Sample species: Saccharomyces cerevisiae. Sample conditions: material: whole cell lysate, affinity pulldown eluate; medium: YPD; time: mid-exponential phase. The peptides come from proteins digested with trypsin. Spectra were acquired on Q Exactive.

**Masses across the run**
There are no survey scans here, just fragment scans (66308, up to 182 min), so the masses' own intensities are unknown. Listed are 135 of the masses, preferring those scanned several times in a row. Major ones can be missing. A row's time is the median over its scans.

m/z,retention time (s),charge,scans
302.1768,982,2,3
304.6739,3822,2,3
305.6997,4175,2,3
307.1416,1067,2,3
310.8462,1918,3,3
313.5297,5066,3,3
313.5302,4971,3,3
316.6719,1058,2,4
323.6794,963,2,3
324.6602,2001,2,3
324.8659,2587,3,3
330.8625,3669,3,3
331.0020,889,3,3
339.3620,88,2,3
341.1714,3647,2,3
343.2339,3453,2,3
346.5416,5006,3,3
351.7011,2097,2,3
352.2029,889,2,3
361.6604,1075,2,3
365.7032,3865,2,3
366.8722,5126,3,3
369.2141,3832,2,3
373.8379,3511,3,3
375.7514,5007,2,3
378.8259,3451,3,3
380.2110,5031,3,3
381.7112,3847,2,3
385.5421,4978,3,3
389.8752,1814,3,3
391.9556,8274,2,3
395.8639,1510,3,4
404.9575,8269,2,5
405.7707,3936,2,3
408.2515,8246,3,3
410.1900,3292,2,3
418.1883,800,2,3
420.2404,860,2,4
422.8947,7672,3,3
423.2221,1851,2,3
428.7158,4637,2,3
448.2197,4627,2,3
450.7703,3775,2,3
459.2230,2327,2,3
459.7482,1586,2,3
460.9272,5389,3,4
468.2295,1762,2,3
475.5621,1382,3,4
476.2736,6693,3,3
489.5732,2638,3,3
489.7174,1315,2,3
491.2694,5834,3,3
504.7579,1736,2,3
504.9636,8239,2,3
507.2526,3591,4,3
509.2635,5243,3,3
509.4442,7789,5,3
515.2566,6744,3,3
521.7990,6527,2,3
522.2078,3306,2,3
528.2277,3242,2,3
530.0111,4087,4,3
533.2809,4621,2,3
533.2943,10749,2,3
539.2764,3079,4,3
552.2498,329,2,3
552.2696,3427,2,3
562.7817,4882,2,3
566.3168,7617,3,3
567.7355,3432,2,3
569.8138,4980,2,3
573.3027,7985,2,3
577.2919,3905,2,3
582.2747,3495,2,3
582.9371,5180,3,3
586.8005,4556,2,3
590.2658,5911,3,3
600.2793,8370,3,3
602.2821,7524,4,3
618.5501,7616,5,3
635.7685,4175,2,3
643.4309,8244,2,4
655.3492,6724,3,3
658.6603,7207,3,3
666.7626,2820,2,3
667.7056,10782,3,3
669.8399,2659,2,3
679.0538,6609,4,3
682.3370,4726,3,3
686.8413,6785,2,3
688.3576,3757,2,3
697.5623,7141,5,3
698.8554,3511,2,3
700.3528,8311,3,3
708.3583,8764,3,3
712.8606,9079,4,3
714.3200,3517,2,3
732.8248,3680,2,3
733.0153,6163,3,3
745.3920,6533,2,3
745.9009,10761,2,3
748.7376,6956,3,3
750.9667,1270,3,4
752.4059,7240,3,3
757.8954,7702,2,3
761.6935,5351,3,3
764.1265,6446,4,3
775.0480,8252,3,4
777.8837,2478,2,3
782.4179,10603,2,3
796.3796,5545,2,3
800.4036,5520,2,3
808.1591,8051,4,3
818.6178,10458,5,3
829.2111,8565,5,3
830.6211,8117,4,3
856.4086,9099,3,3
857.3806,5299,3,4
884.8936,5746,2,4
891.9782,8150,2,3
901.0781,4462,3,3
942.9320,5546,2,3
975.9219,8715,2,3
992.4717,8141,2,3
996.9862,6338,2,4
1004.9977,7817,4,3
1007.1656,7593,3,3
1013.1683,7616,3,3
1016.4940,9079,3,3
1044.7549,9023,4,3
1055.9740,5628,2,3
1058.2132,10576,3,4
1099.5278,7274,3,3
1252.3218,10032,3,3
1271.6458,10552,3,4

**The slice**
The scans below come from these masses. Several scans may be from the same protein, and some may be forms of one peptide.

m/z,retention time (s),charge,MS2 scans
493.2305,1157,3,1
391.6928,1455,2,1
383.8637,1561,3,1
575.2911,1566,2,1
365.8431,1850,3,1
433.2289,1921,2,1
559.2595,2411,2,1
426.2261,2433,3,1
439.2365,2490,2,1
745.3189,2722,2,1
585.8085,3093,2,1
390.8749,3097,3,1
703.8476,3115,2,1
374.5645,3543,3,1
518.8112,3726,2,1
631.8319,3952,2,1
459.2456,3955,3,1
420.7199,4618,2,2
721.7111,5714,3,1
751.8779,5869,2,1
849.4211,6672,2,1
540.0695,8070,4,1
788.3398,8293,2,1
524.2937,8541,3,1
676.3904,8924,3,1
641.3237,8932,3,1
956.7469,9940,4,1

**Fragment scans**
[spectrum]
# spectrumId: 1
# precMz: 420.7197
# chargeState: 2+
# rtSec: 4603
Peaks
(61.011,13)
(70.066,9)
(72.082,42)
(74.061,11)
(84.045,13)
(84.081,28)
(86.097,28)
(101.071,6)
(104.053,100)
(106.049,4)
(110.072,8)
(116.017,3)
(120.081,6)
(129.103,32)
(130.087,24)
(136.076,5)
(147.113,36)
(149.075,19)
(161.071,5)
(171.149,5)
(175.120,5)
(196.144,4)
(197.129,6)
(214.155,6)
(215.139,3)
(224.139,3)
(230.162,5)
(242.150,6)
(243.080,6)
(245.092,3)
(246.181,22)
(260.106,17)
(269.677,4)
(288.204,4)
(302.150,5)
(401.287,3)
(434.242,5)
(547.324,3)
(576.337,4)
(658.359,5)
Plausible peptides: no confident match

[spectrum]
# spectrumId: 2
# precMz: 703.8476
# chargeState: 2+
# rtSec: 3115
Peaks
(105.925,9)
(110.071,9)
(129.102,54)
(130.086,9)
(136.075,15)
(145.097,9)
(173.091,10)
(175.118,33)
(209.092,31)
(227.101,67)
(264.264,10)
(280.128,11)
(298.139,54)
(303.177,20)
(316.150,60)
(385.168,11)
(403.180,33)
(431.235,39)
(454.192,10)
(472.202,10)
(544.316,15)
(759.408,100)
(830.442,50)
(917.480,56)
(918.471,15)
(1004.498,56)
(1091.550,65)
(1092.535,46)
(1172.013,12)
Plausible peptides:
1) [+42.0106]-TTASSSASQLQQR	very strong
Peak annotations:
145.097 int TA-CO
173.091 int TA
175.118 y1
227.101 b2-H2O
298.139 b3-H2O
303.177 y2
316.150 b3
385.168 b4-H2O
403.180 b4
431.235 y3
472.202 b5-H2O
544.316 y4
759.408 y6
830.442 y7
917.480 y8
1004.498 y9
1091.550 y10

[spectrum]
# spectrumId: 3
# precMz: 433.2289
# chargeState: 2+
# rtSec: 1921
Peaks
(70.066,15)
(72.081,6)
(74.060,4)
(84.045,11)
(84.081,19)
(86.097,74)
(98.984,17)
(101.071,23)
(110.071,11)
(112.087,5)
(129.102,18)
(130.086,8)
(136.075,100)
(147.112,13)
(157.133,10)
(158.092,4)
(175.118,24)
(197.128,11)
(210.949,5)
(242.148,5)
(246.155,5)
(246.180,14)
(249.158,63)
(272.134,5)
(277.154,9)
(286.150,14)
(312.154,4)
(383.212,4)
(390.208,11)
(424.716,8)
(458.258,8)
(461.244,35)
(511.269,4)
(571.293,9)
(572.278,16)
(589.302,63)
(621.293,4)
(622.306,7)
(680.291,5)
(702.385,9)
Plausible peptides:
1) YLQATNR	very strong
Peak annotations:
74.060 imm T
84.045 imm Q-NH3
86.097 imm L/I
101.071 imm Q
112.087 imm R-NH3
136.075 imm Y
158.092 y1-NH3
175.118 y1
242.148 int LQ
249.158 a2
272.134 y2-NH3
277.154 b2
286.150 y5-H2O 2+
390.208 y3
424.716 precursor-NH3 2+
461.244 y4
571.293 y5-H2O
572.278 y5-NH3
589.302 y5
702.385 y6

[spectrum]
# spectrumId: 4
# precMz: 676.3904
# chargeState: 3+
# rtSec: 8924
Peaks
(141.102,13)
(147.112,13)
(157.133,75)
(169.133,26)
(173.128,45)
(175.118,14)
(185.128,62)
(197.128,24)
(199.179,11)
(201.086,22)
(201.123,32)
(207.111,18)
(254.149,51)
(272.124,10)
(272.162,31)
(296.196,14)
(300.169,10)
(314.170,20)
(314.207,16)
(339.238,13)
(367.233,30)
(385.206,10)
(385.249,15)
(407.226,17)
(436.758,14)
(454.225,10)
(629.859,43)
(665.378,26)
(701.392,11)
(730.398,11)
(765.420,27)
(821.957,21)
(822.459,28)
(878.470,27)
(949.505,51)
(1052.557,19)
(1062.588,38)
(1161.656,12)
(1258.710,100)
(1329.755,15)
Plausible peptides:
1) ALSILAEAPVLASDRLPYK	very strong
Peak annotations:
147.112 y1
157.133 a2
169.133 int PV-CO
173.128 int LS-CO
185.128 b2
197.128 int PV
201.086 int AE
201.123 int LS
254.149 b3-H2O
272.124 int AEA
272.162 b3
296.196 int LSI-H2O
314.170 int LAE
314.207 int LSI
367.233 b4-H2O
385.206 int LAEA
407.226 y3
629.859 y11 2+
665.378 y12 2+
765.420 y14 2+
821.957 y15 2+
822.459 y15 2+ isotope
878.470 y7
949.505 y8
1062.588 y9
1161.656 y10
1258.710 y11
1329.755 y12

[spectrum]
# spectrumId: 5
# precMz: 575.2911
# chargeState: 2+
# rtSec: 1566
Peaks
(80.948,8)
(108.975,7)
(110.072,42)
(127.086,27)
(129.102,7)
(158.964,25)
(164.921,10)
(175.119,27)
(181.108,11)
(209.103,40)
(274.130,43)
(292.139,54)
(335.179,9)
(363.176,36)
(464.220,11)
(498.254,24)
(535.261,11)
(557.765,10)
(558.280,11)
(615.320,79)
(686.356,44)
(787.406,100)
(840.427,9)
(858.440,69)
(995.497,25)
Plausible peptides:
1) GPHATAPGTNAR	very strong
Peak annotations:
110.072 imm H
127.086 a2
175.119 y1
181.108 int HA-CO
209.103 int HA
274.130 b3-H2O
292.139 b3
335.179 a4
363.176 b4
464.220 b5
498.254 y10 2+
535.261 b6
615.320 y6
686.356 y7
787.406 y8
840.427 y9-H2O
858.440 y9
995.497 y10

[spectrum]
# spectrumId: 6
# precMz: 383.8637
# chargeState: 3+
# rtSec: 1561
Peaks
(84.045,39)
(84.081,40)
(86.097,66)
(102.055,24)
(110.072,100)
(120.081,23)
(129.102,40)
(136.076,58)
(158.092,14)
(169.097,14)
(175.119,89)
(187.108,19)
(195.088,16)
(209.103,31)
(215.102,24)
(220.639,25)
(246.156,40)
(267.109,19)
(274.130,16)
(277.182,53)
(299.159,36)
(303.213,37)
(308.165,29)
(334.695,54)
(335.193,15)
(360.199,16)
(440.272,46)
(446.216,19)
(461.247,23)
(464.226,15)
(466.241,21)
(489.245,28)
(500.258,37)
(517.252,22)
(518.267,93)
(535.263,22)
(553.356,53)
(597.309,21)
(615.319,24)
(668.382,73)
The same neutral mass as scan 5, at another charge and at about the same time. Recurring here: scan 5's b5, b6, y1 and y6.
Plausible peptides:
1) GPHATAPGTNAR	very strong
Peak annotations:
110.072 imm H
158.092 y1-NH3
169.097 int AP
175.119 y1
209.103 int HA
246.156 y2
274.130 b3-H2O
299.159 y6-H2O 2+
308.165 y6 2+
360.199 y3
446.216 b5-H2O
461.247 y4
464.226 b5
489.245 y10-H2O 2+
500.258 y5-H2O
517.252 b6-H2O
518.267 y5
535.263 b6
597.309 y6-H2O
615.319 y6

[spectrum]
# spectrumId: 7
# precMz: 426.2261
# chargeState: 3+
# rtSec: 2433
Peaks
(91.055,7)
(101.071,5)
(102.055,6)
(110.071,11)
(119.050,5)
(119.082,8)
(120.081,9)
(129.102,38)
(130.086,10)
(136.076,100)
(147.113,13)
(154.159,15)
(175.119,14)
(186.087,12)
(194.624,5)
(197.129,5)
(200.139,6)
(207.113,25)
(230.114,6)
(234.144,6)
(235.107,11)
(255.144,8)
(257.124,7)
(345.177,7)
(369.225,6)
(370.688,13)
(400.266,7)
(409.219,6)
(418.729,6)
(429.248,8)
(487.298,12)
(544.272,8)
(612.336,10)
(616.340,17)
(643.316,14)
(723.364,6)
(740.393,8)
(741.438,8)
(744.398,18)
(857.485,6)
Plausible peptides:
1) YAANLQESPKR	very strong
Peak annotations:
101.071 imm Q
102.055 imm E
136.076 imm Y
175.119 y1
186.087 int AN
207.113 a2
235.107 b2
257.124 int AAN
400.266 y3
429.248 y7 2+
487.298 y4
616.340 y5
643.316 b6-H2O
744.398 y6
857.485 y7

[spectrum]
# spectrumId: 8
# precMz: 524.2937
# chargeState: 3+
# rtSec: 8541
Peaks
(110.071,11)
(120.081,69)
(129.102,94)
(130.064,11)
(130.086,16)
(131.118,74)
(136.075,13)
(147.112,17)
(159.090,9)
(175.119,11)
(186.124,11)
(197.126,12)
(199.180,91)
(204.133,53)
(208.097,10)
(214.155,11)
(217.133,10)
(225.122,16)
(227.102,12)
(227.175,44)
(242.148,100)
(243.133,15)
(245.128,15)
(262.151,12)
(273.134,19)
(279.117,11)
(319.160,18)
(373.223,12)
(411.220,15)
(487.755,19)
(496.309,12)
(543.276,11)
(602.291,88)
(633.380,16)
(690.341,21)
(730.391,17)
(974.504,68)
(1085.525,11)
Plausible peptides:
1) LQLLEPFKPWN[+0.9840]GK	very strong
Peak annotations:
120.081 imm F
129.102 y1-H2O
130.086 y1-NH3
147.112 y1
159.090 imm W
186.124 y2-H2O
199.180 int LL-CO
204.133 y2
214.155 a2
217.133 int PF-CO
225.122 b2-NH3
227.102 int EP
227.175 int LL
242.148 b2
243.133 int LE
245.128 int PF
319.160 y3
373.223 int PFK
487.755 y8 2+
543.276 y9-H2O 2+
602.291 y5
730.391 y6
974.504 y8

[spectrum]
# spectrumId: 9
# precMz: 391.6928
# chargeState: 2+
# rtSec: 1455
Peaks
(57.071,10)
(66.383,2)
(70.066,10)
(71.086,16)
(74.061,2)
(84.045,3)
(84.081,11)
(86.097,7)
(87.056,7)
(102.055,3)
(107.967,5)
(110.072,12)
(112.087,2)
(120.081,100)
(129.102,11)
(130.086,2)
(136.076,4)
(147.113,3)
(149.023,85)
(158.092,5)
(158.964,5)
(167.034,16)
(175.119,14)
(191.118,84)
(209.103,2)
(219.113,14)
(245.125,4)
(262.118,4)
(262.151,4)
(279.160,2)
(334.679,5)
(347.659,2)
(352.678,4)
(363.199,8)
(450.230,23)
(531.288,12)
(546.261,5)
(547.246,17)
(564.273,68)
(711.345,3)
Plausible peptides:
1) AFNSTSR	very strong
Peak annotations:
74.061 imm T
87.056 imm N
112.087 imm R-NH3
120.081 imm F
158.092 y1-NH3
175.119 y1
191.118 a2
219.113 b2
245.125 y2-NH3
262.118 int FN
262.151 y2
347.659 y6-NH3 2+
363.199 y3
450.230 y4
546.261 y5-H2O
547.246 y5-NH3
564.273 y5
711.345 y6

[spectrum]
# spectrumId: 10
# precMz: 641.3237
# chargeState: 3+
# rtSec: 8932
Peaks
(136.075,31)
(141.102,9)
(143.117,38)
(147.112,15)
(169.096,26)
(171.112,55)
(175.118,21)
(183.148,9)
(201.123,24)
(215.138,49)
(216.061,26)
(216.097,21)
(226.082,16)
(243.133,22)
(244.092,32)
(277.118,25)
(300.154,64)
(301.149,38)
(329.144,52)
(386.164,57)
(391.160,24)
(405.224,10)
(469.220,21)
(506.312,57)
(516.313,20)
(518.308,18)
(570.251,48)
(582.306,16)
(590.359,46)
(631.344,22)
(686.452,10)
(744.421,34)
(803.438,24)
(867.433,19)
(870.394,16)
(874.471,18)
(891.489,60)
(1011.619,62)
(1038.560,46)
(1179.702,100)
Plausible peptides:
1) LQHIQTC[+45.9877]LAGDLLFM[+15.9949]R picked at isotope +1	moderate
Peak annotations:
175.118 y1
405.224 y3-CH4SO
469.220 y3
518.308 y4-CH4SO
582.306 y4
803.438 y7-CH4SO
867.433 y7
870.394 b7
874.471 y8-CH4SO

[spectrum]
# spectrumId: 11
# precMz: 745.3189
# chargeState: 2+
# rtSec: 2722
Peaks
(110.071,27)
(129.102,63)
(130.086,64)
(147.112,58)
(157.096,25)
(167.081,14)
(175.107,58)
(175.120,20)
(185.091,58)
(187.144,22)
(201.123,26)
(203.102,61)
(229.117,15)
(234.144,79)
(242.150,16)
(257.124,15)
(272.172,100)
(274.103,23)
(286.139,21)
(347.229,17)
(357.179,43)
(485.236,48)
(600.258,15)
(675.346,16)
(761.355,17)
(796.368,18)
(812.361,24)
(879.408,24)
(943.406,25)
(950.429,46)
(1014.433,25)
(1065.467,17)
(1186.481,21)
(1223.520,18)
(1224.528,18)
Plausible peptides:
1) TTTGDAM[+15.9949]GM[+15.9949]NMISK	weak
2) TTTGDAMGM[+15.9949]NM[+15.9949]ISK	very weak
3) TTTGDAM[+15.9949]GMNM[+15.9949]ISK	very weak
These differ only in where the modification sits.
Peak annotations (top candidate):
129.102 y1-H2O
130.086 y1-NH3
147.112 y1
175.107 a2
185.091 b2-H2O
201.123 int IS
203.102 b2
234.144 y2
274.103 int TGD
286.139 b3-H2O
347.229 y3
675.346 y6-CH4SO
796.368 y7
879.408 y8-CH4SO
943.406 y8
1014.433 y9
1065.467 y10-CH4SO
1186.481 y11

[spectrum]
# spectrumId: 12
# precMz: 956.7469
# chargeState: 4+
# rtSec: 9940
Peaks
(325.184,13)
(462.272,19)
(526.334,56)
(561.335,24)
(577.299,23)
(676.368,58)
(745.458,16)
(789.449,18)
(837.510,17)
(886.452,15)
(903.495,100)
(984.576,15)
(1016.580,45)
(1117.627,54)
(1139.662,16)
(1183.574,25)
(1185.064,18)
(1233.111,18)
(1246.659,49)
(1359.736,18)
Plausible peptides:
1) KQGVLPLTFANESDYDKISSGDVLETLNLVDMIAK	strong
Peak annotations:
462.272 y4
526.334 b5
577.299 y5
676.368 y6
789.449 y7
837.510 b8
903.495 y8
984.576 b9
1016.580 y9
1117.627 y10
1183.574 b22 2+
1233.111 b23 2+
1246.659 y11
1359.736 y12

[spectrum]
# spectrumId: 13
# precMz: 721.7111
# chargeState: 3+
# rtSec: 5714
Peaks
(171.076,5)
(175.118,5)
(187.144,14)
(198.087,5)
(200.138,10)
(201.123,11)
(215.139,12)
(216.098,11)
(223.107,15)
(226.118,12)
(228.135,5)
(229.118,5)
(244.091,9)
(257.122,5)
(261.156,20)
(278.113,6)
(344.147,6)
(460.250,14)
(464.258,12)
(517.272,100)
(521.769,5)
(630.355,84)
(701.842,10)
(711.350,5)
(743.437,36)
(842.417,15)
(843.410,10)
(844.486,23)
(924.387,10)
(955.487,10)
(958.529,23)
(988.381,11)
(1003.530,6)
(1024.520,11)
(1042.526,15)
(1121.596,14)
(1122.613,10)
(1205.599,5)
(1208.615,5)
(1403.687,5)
Plausible peptides:
1) YKGHLENISYNTLIGAQNK	very strong
Peak annotations:
187.144 int TL-CO
198.087 int NT-H2O
200.138 int NI-CO
201.123 int IS
215.139 int TL
216.098 int NT
228.135 int NI
244.091 int EN
257.122 int GAQ
261.156 y2
278.113 int YN
460.250 y4
517.272 y5
521.769 b9 2+
630.355 y6
701.842 b12-H2O 2+
711.350 b6-NH3
743.437 y7
842.417 b7
844.486 y8
955.487 b8
958.529 y9
1024.520 b9-H2O
1042.526 b9
1121.596 y10
1205.599 b10
1208.615 y11

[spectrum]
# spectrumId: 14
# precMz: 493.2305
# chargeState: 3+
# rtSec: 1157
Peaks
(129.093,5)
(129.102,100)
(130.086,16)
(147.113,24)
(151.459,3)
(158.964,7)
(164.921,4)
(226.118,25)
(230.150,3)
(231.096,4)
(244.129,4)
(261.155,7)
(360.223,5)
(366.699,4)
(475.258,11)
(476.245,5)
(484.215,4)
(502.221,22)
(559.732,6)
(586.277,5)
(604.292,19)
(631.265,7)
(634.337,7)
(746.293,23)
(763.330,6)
Plausible peptides:
1) ERTDEDKEDVNK	very strong
Peak annotations:
129.102 y1-H2O
130.086 y1-NH3
147.113 y1
244.129 y2-NH3
261.155 y2
360.223 y3
366.699 y6 2+
484.215 b4-H2O
502.221 b4
559.732 b9 2+
586.277 y5-H2O
604.292 y5
631.265 b5
746.293 b6

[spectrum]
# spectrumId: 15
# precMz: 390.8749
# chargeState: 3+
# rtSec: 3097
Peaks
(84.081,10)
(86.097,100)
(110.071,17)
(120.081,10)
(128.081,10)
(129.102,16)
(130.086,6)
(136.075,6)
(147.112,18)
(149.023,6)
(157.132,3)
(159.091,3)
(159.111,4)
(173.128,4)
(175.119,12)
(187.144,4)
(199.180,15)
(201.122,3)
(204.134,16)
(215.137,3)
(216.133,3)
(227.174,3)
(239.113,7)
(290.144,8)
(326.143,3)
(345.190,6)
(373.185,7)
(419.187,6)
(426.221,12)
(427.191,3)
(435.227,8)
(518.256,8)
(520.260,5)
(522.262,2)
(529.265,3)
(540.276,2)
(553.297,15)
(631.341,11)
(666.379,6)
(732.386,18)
Plausible peptides:
1) ISTHTLVEDR	very strong
Peak annotations:
86.097 imm L/I
110.071 imm H
173.128 a2
175.119 y1
187.144 int TL-CO
201.122 b2
215.137 int TL
239.113 int TH
290.144 y2
326.143 int STH
419.187 y3
426.221 y7-H2O 2+
427.191 int STHT
435.227 y7 2+
518.256 y4
520.260 y9-H2O 2+
522.262 b5-H2O
529.265 y9 2+
540.276 b5
631.341 y5
732.386 y6

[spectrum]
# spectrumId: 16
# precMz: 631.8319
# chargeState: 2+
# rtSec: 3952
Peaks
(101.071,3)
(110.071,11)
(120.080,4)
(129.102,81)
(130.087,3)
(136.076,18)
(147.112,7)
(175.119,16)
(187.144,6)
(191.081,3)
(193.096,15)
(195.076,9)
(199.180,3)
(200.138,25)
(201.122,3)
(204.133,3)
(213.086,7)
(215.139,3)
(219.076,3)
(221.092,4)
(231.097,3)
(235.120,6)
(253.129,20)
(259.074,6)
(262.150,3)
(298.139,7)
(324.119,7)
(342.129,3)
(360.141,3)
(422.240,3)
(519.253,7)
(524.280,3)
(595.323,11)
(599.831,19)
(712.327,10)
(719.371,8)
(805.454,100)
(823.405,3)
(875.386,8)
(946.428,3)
Plausible peptides:
1) [-17.0265]-QM[+15.9949]AKPIAYVSR	very strong
Peak annotations:
101.071 imm Q
136.076 imm Y
175.119 y1
195.076 b2-CH4SO
259.074 b2
262.150 y2
524.280 y4
595.323 y5
599.831 precursor-CH4SO 2+
805.454 y7

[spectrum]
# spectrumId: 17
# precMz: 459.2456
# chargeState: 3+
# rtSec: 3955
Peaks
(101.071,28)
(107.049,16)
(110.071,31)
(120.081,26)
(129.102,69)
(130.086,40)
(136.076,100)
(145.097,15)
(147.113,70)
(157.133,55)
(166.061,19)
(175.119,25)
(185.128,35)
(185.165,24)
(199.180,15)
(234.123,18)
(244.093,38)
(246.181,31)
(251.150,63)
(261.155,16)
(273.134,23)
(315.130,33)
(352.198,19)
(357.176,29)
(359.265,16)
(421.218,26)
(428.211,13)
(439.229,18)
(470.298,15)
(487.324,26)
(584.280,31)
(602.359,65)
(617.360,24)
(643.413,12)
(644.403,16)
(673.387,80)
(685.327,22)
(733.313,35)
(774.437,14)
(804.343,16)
Plausible peptides:
1) IHTSYTADQLVK	very strong
Peak annotations:
101.071 imm Q
110.071 imm H
129.102 y1-H2O
130.086 y1-NH3
136.076 imm Y
147.113 y1
244.093 int DQ
246.181 y2
251.150 b2
315.130 int ADQ
352.198 b3
357.176 int DQL
359.265 y3
421.218 b4-H2O
428.211 int ADQL
439.229 b4
470.298 y4-NH3
487.324 y4
584.280 b5-H2O
673.387 y6
685.327 b6-H2O
774.437 y7

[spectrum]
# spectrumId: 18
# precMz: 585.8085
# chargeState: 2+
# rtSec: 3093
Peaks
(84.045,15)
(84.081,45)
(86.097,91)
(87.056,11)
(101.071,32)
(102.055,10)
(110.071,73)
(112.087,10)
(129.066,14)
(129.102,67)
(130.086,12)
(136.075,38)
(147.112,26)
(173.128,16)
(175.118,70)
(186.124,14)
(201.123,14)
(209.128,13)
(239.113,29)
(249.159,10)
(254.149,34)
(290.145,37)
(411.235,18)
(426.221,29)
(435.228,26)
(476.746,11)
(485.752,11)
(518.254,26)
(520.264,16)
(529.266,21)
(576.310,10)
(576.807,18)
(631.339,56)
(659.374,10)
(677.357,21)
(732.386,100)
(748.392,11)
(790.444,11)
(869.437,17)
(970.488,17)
The same neutral mass as scan 15, in a different charge state and at about the same time. Recurring here: that scan's b2, y1, y2, y4, y5, y6, y7 2+ and y9 2+.
Plausible peptides:
1) ISTHTLVEDR	very strong
Peak annotations:
84.045 imm E-H2O
86.097 imm L/I
102.055 imm E
110.071 imm H
112.087 imm R-NH3
173.128 a2
175.118 y1
201.123 b2
239.113 int TH
290.145 y2
426.221 y7-H2O 2+
435.228 y7 2+
476.746 y8-H2O 2+
485.752 y8 2+
518.254 y4
520.264 y9-H2O 2+
529.266 y9 2+
576.807 precursor-H2O 2+
631.339 y5
732.386 y6
869.437 y7
970.488 y8

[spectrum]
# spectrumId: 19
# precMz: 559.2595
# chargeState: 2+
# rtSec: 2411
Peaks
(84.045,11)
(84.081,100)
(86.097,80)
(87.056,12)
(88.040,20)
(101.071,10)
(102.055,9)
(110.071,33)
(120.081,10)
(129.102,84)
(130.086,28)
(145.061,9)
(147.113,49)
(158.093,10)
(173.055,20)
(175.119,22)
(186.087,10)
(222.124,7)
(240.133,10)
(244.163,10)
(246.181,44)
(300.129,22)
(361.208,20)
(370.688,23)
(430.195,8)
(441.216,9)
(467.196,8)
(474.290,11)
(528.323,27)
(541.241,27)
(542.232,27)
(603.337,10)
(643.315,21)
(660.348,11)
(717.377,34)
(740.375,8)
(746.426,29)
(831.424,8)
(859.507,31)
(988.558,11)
Plausible peptides:
1) DGNNGGEIDVK	very strong
Peak annotations:
84.045 imm E-H2O
84.081 imm K-NH3
86.097 imm L/I
87.056 imm N
88.040 a1
102.055 imm E
129.102 y1-H2O
130.086 y1-NH3
145.061 a2
147.113 y1
173.055 b2
246.181 y2
361.208 y3
474.290 y4
603.337 y5
660.348 y6
717.377 y7
831.424 y8

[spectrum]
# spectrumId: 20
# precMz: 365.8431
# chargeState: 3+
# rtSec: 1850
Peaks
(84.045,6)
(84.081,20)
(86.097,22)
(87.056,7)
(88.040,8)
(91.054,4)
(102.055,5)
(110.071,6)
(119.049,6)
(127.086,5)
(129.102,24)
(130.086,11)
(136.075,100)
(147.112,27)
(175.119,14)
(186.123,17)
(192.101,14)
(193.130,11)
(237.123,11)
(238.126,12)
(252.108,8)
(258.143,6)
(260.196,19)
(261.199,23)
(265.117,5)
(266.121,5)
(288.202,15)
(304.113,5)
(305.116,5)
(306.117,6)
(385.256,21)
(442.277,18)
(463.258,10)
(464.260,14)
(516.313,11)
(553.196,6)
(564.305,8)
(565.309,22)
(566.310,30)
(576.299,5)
Plausible peptides:
1) NHEDGTGPLR	very strong
Peak annotations:
84.045 imm E-H2O
86.097 imm L/I
87.056 a1
88.040 imm D
102.055 imm E
110.071 imm H
175.119 y1
193.130 y3 2+
252.108 b2
288.202 y2
385.256 y3
442.277 y4
553.196 b5

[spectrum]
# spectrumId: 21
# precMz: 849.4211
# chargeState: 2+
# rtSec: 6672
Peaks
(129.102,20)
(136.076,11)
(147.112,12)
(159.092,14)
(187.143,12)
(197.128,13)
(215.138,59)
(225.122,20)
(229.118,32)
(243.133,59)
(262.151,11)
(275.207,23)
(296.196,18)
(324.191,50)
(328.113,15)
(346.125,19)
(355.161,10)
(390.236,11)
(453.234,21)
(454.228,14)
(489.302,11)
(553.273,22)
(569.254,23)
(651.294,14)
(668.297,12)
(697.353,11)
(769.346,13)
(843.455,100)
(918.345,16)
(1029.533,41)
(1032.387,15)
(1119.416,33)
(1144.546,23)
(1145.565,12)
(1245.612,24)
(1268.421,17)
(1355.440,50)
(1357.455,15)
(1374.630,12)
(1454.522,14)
Plausible peptides:
1) [-17.0265]-QIVETDWPQEVDKK	very strong
Peak annotations:
129.102 y1-H2O
147.112 y1
159.092 imm W
197.128 a2
225.122 b2
229.118 int VE
275.207 y2
296.196 a3
324.191 b3
328.113 int ETD-H2O
346.125 int ETD
355.161 int PQE
390.236 y3
453.234 b4
454.228 int PQEV
489.302 y4
569.254 int PQEVD
651.294 b6-H2O
697.353 int PQEVDK
843.455 y7
1029.533 y8
1245.612 y10

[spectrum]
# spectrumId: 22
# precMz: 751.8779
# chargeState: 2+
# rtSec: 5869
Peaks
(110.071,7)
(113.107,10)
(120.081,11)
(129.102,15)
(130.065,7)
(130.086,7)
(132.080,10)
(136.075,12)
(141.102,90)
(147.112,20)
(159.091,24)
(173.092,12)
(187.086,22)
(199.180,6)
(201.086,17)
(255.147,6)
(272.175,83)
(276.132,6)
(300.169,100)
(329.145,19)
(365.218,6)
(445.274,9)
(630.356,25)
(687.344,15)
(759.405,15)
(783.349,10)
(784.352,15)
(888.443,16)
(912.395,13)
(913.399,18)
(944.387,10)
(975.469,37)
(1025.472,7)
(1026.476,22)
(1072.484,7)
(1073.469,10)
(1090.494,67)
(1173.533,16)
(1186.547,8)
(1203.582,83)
Plausible peptides:
1) IWLDSEEGQNAIK	very strong
Peak annotations:
129.102 y1-H2O
130.086 y1-NH3
147.112 y1
159.091 imm W
272.175 a2
300.169 b2
445.274 y4
630.356 y6
759.405 y7
888.443 y8
912.395 b8-H2O
975.469 y9
1072.484 y10-H2O
1073.469 y10-NH3
1090.494 y10
1186.547 y11-NH3
1203.582 y11
Probable co-eluting peptide: AEQFLETDSDFAK (2+), giving b2 201.086, b3 329.145, y3 365.218, y7 783.349, y9 1025.472

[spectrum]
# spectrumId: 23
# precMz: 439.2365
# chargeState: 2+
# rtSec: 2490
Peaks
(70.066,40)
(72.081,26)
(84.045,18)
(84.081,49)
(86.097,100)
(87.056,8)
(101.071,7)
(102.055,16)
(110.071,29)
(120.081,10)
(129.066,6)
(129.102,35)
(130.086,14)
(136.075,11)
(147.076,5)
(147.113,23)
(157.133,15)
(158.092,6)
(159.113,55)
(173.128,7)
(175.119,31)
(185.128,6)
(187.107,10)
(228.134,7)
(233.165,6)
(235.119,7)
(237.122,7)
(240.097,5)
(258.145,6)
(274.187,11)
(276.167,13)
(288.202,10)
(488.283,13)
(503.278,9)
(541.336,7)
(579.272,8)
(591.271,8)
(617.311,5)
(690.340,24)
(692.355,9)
Plausible peptides:
1) IFYHAAR	weak
2) KEMEAIR picked at isotope +1	very weak
More than one peptide fits the precursor and some of the fragments.
Peak annotations (top candidate):
86.097 imm L/I
110.071 imm H
120.081 imm F
136.075 imm Y
158.092 y1-NH3
175.119 y1
233.165 a2
617.311 y5

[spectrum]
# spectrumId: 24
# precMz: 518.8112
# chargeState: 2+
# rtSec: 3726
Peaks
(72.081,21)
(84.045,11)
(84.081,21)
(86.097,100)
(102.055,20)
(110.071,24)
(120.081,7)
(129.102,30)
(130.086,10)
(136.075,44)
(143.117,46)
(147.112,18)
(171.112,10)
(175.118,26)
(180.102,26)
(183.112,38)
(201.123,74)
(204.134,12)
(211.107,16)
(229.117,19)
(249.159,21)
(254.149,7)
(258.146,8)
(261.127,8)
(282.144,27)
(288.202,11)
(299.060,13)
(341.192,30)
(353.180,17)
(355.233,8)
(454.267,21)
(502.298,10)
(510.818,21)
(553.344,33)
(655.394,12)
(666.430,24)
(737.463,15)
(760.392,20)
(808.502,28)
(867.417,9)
Plausible peptides:
1) EVAALVIHGK	very strong
Peak annotations:
72.081 imm V
84.045 imm E-H2O
84.081 imm K-NH3
86.097 imm L/I
102.055 a1
110.071 imm H
129.102 y1-H2O
130.086 y1-NH3
143.117 int VA-CO
147.112 y1
171.112 int VA
201.123 a2
204.134 y2
211.107 b2-H2O
229.117 b2
282.144 b3-H2O
341.192 y3
353.180 b4-H2O
355.233 int VAAL
553.344 y5
666.430 y6
737.463 y7
808.502 y8

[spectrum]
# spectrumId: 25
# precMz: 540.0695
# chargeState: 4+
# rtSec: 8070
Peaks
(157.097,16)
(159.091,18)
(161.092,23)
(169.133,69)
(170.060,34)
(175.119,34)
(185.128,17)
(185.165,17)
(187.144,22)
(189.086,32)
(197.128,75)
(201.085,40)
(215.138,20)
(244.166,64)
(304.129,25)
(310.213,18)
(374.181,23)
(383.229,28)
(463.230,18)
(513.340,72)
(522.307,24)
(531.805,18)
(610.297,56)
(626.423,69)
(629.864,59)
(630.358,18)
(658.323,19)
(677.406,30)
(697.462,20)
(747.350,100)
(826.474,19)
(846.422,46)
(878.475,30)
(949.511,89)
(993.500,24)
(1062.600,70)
Plausible peptides:
1) KALSILAEAPVLASDRLPYK picked at isotope +2	strong
Peak annotations:
310.213 int PVL
383.229 b4-NH3
513.340 b5
531.805 y9 2+
626.423 b6
629.864 y11 2+
697.462 b7
878.475 y7
949.511 y8
1062.600 y9

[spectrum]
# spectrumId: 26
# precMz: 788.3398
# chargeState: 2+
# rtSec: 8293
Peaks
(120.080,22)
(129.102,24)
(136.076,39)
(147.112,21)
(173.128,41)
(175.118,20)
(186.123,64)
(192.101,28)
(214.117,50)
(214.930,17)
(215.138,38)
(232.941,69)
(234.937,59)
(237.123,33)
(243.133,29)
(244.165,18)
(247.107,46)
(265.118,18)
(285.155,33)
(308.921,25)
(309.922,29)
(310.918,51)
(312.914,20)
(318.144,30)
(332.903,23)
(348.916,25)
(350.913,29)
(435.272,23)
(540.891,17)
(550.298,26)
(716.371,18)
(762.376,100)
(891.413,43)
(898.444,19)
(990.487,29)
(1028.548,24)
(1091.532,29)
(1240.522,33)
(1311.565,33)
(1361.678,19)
Plausible peptides:
1) YTAC[+45.9877]TVEPDDFLR	strong
Peak annotations:
120.080 imm F
136.076 imm Y
175.118 y1
237.123 a2
247.107 b2-H2O
265.118 b2
318.144 b3-H2O
435.272 y3
550.298 y4
762.376 y6
891.413 y7
990.487 y8
1091.532 y9
1240.522 y10
1311.565 y11

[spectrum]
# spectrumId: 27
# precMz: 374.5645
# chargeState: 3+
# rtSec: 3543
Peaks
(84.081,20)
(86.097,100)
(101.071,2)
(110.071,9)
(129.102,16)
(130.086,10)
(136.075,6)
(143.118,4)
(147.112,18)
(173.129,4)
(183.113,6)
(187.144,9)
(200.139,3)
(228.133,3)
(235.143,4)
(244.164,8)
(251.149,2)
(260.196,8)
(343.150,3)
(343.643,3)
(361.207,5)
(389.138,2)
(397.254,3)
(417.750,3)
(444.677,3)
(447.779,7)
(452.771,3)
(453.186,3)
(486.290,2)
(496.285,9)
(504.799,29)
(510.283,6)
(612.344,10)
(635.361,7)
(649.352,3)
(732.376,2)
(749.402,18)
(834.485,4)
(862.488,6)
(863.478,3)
Plausible peptides:
1) LNLRVEHIK	very strong
Peak annotations:
84.081 imm K-NH3
86.097 imm L/I
110.071 imm H
129.102 y1-H2O
130.086 y1-NH3
147.112 y1
200.139 a2
228.133 b2
251.149 int HI
260.196 y2
397.254 y3
447.779 y7 2+
496.285 y8-NH3 2+
504.799 y8 2+
862.488 b7

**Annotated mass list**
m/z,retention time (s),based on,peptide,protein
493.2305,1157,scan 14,ERTDEDKEDVNK,YJL055W
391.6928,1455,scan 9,AFNSTSR,HMG1 (or a close relative)
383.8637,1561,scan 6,GPHATAPGTNAR,HMG1
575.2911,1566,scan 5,GPHATAPGTNAR,HMG1
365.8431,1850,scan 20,NHEDGTGPLR,CHS2
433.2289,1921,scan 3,YLQATNR,ACO2
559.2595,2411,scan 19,DGNNGGEIDVK,ACO2
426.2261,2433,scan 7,YAANLQESPKR,CHS2
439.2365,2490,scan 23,IFYHAAR (uncertain),"AXL1, if the peptide is right"
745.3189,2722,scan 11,TTTGDAM[+15.9949]GM[+15.9949]NMISK (site uncertain),HMG1 (or a close relative)
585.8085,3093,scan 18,ISTHTLVEDR,CDC10
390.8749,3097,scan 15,ISTHTLVEDR,CDC10
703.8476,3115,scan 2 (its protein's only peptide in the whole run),[+42.0106]-TTASSSASQLQQR,TDA1 (rests on one peptide)
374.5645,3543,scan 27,LNLRVEHIK,RPL21A (or a close relative)
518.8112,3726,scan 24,EVAALVIHGK,HMG1
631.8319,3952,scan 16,[-17.0265]-QM[+15.9949]AKPIAYVSR,HMG1
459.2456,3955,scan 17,IHTSYTADQLVK,HMG1
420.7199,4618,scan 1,unknown,-
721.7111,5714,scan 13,YKGHLENISYNTLIGAQNK,ACO2
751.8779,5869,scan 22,IWLDSEEGQNAIK,HMG1
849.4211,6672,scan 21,[-17.0265]-QIVETDWPQEVDKK,CHS2
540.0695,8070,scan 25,KALSILAEAPVLASDRLPYK picked at isotope +2,HMG1
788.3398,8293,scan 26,YTAC[+45.9877]TVEPDDFLR,CHS2
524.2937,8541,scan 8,LQLLEPFKPWN[+0.9840]GK,ACO2
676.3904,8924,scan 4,ALSILAEAPVLASDRLPYK,HMG1
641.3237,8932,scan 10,LQHIQTC[+45.9877]LAGDLLFM[+15.9949]R picked at isotope +1 (uncertain),"HMG1 (or a close relative), if the peptide is right"
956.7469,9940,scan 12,KQGVLPLTFANESDYDKISSGDVLETLNLVDMIAK,ACO2

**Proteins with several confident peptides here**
- Scans 3, 8, 12, 13 and 19: 5 peptides of Homocitrate dehydratase, mitochondrial (ACO2, P39533). These scans cover residues 303-309, 569-581, 609-627 and 703-748 of its 789 residues.
- Scans 4, 5, 6, 9, 11, 16, 17, 22, 24 and 25: 9 peptides of 3-hydroxy-3-methylglutaryl-coenzyme A reductase 1 (HMG1, P12683). These scans cover residues 10-20, 524-535, 620-629, 651-670, 762-774, 776-782, 804-817 and 979-990 of its 1054 residues. 2 of the peptides could also come from a close relative. Scan 10 may belong here too.
- Scans 7, 20, 21 and 26: 4 peptides of Chitin synthase 2 (CHS2, P14180). These scans cover residues 93-103, 264-276, 528-537 and 828-841 of its 963 residues.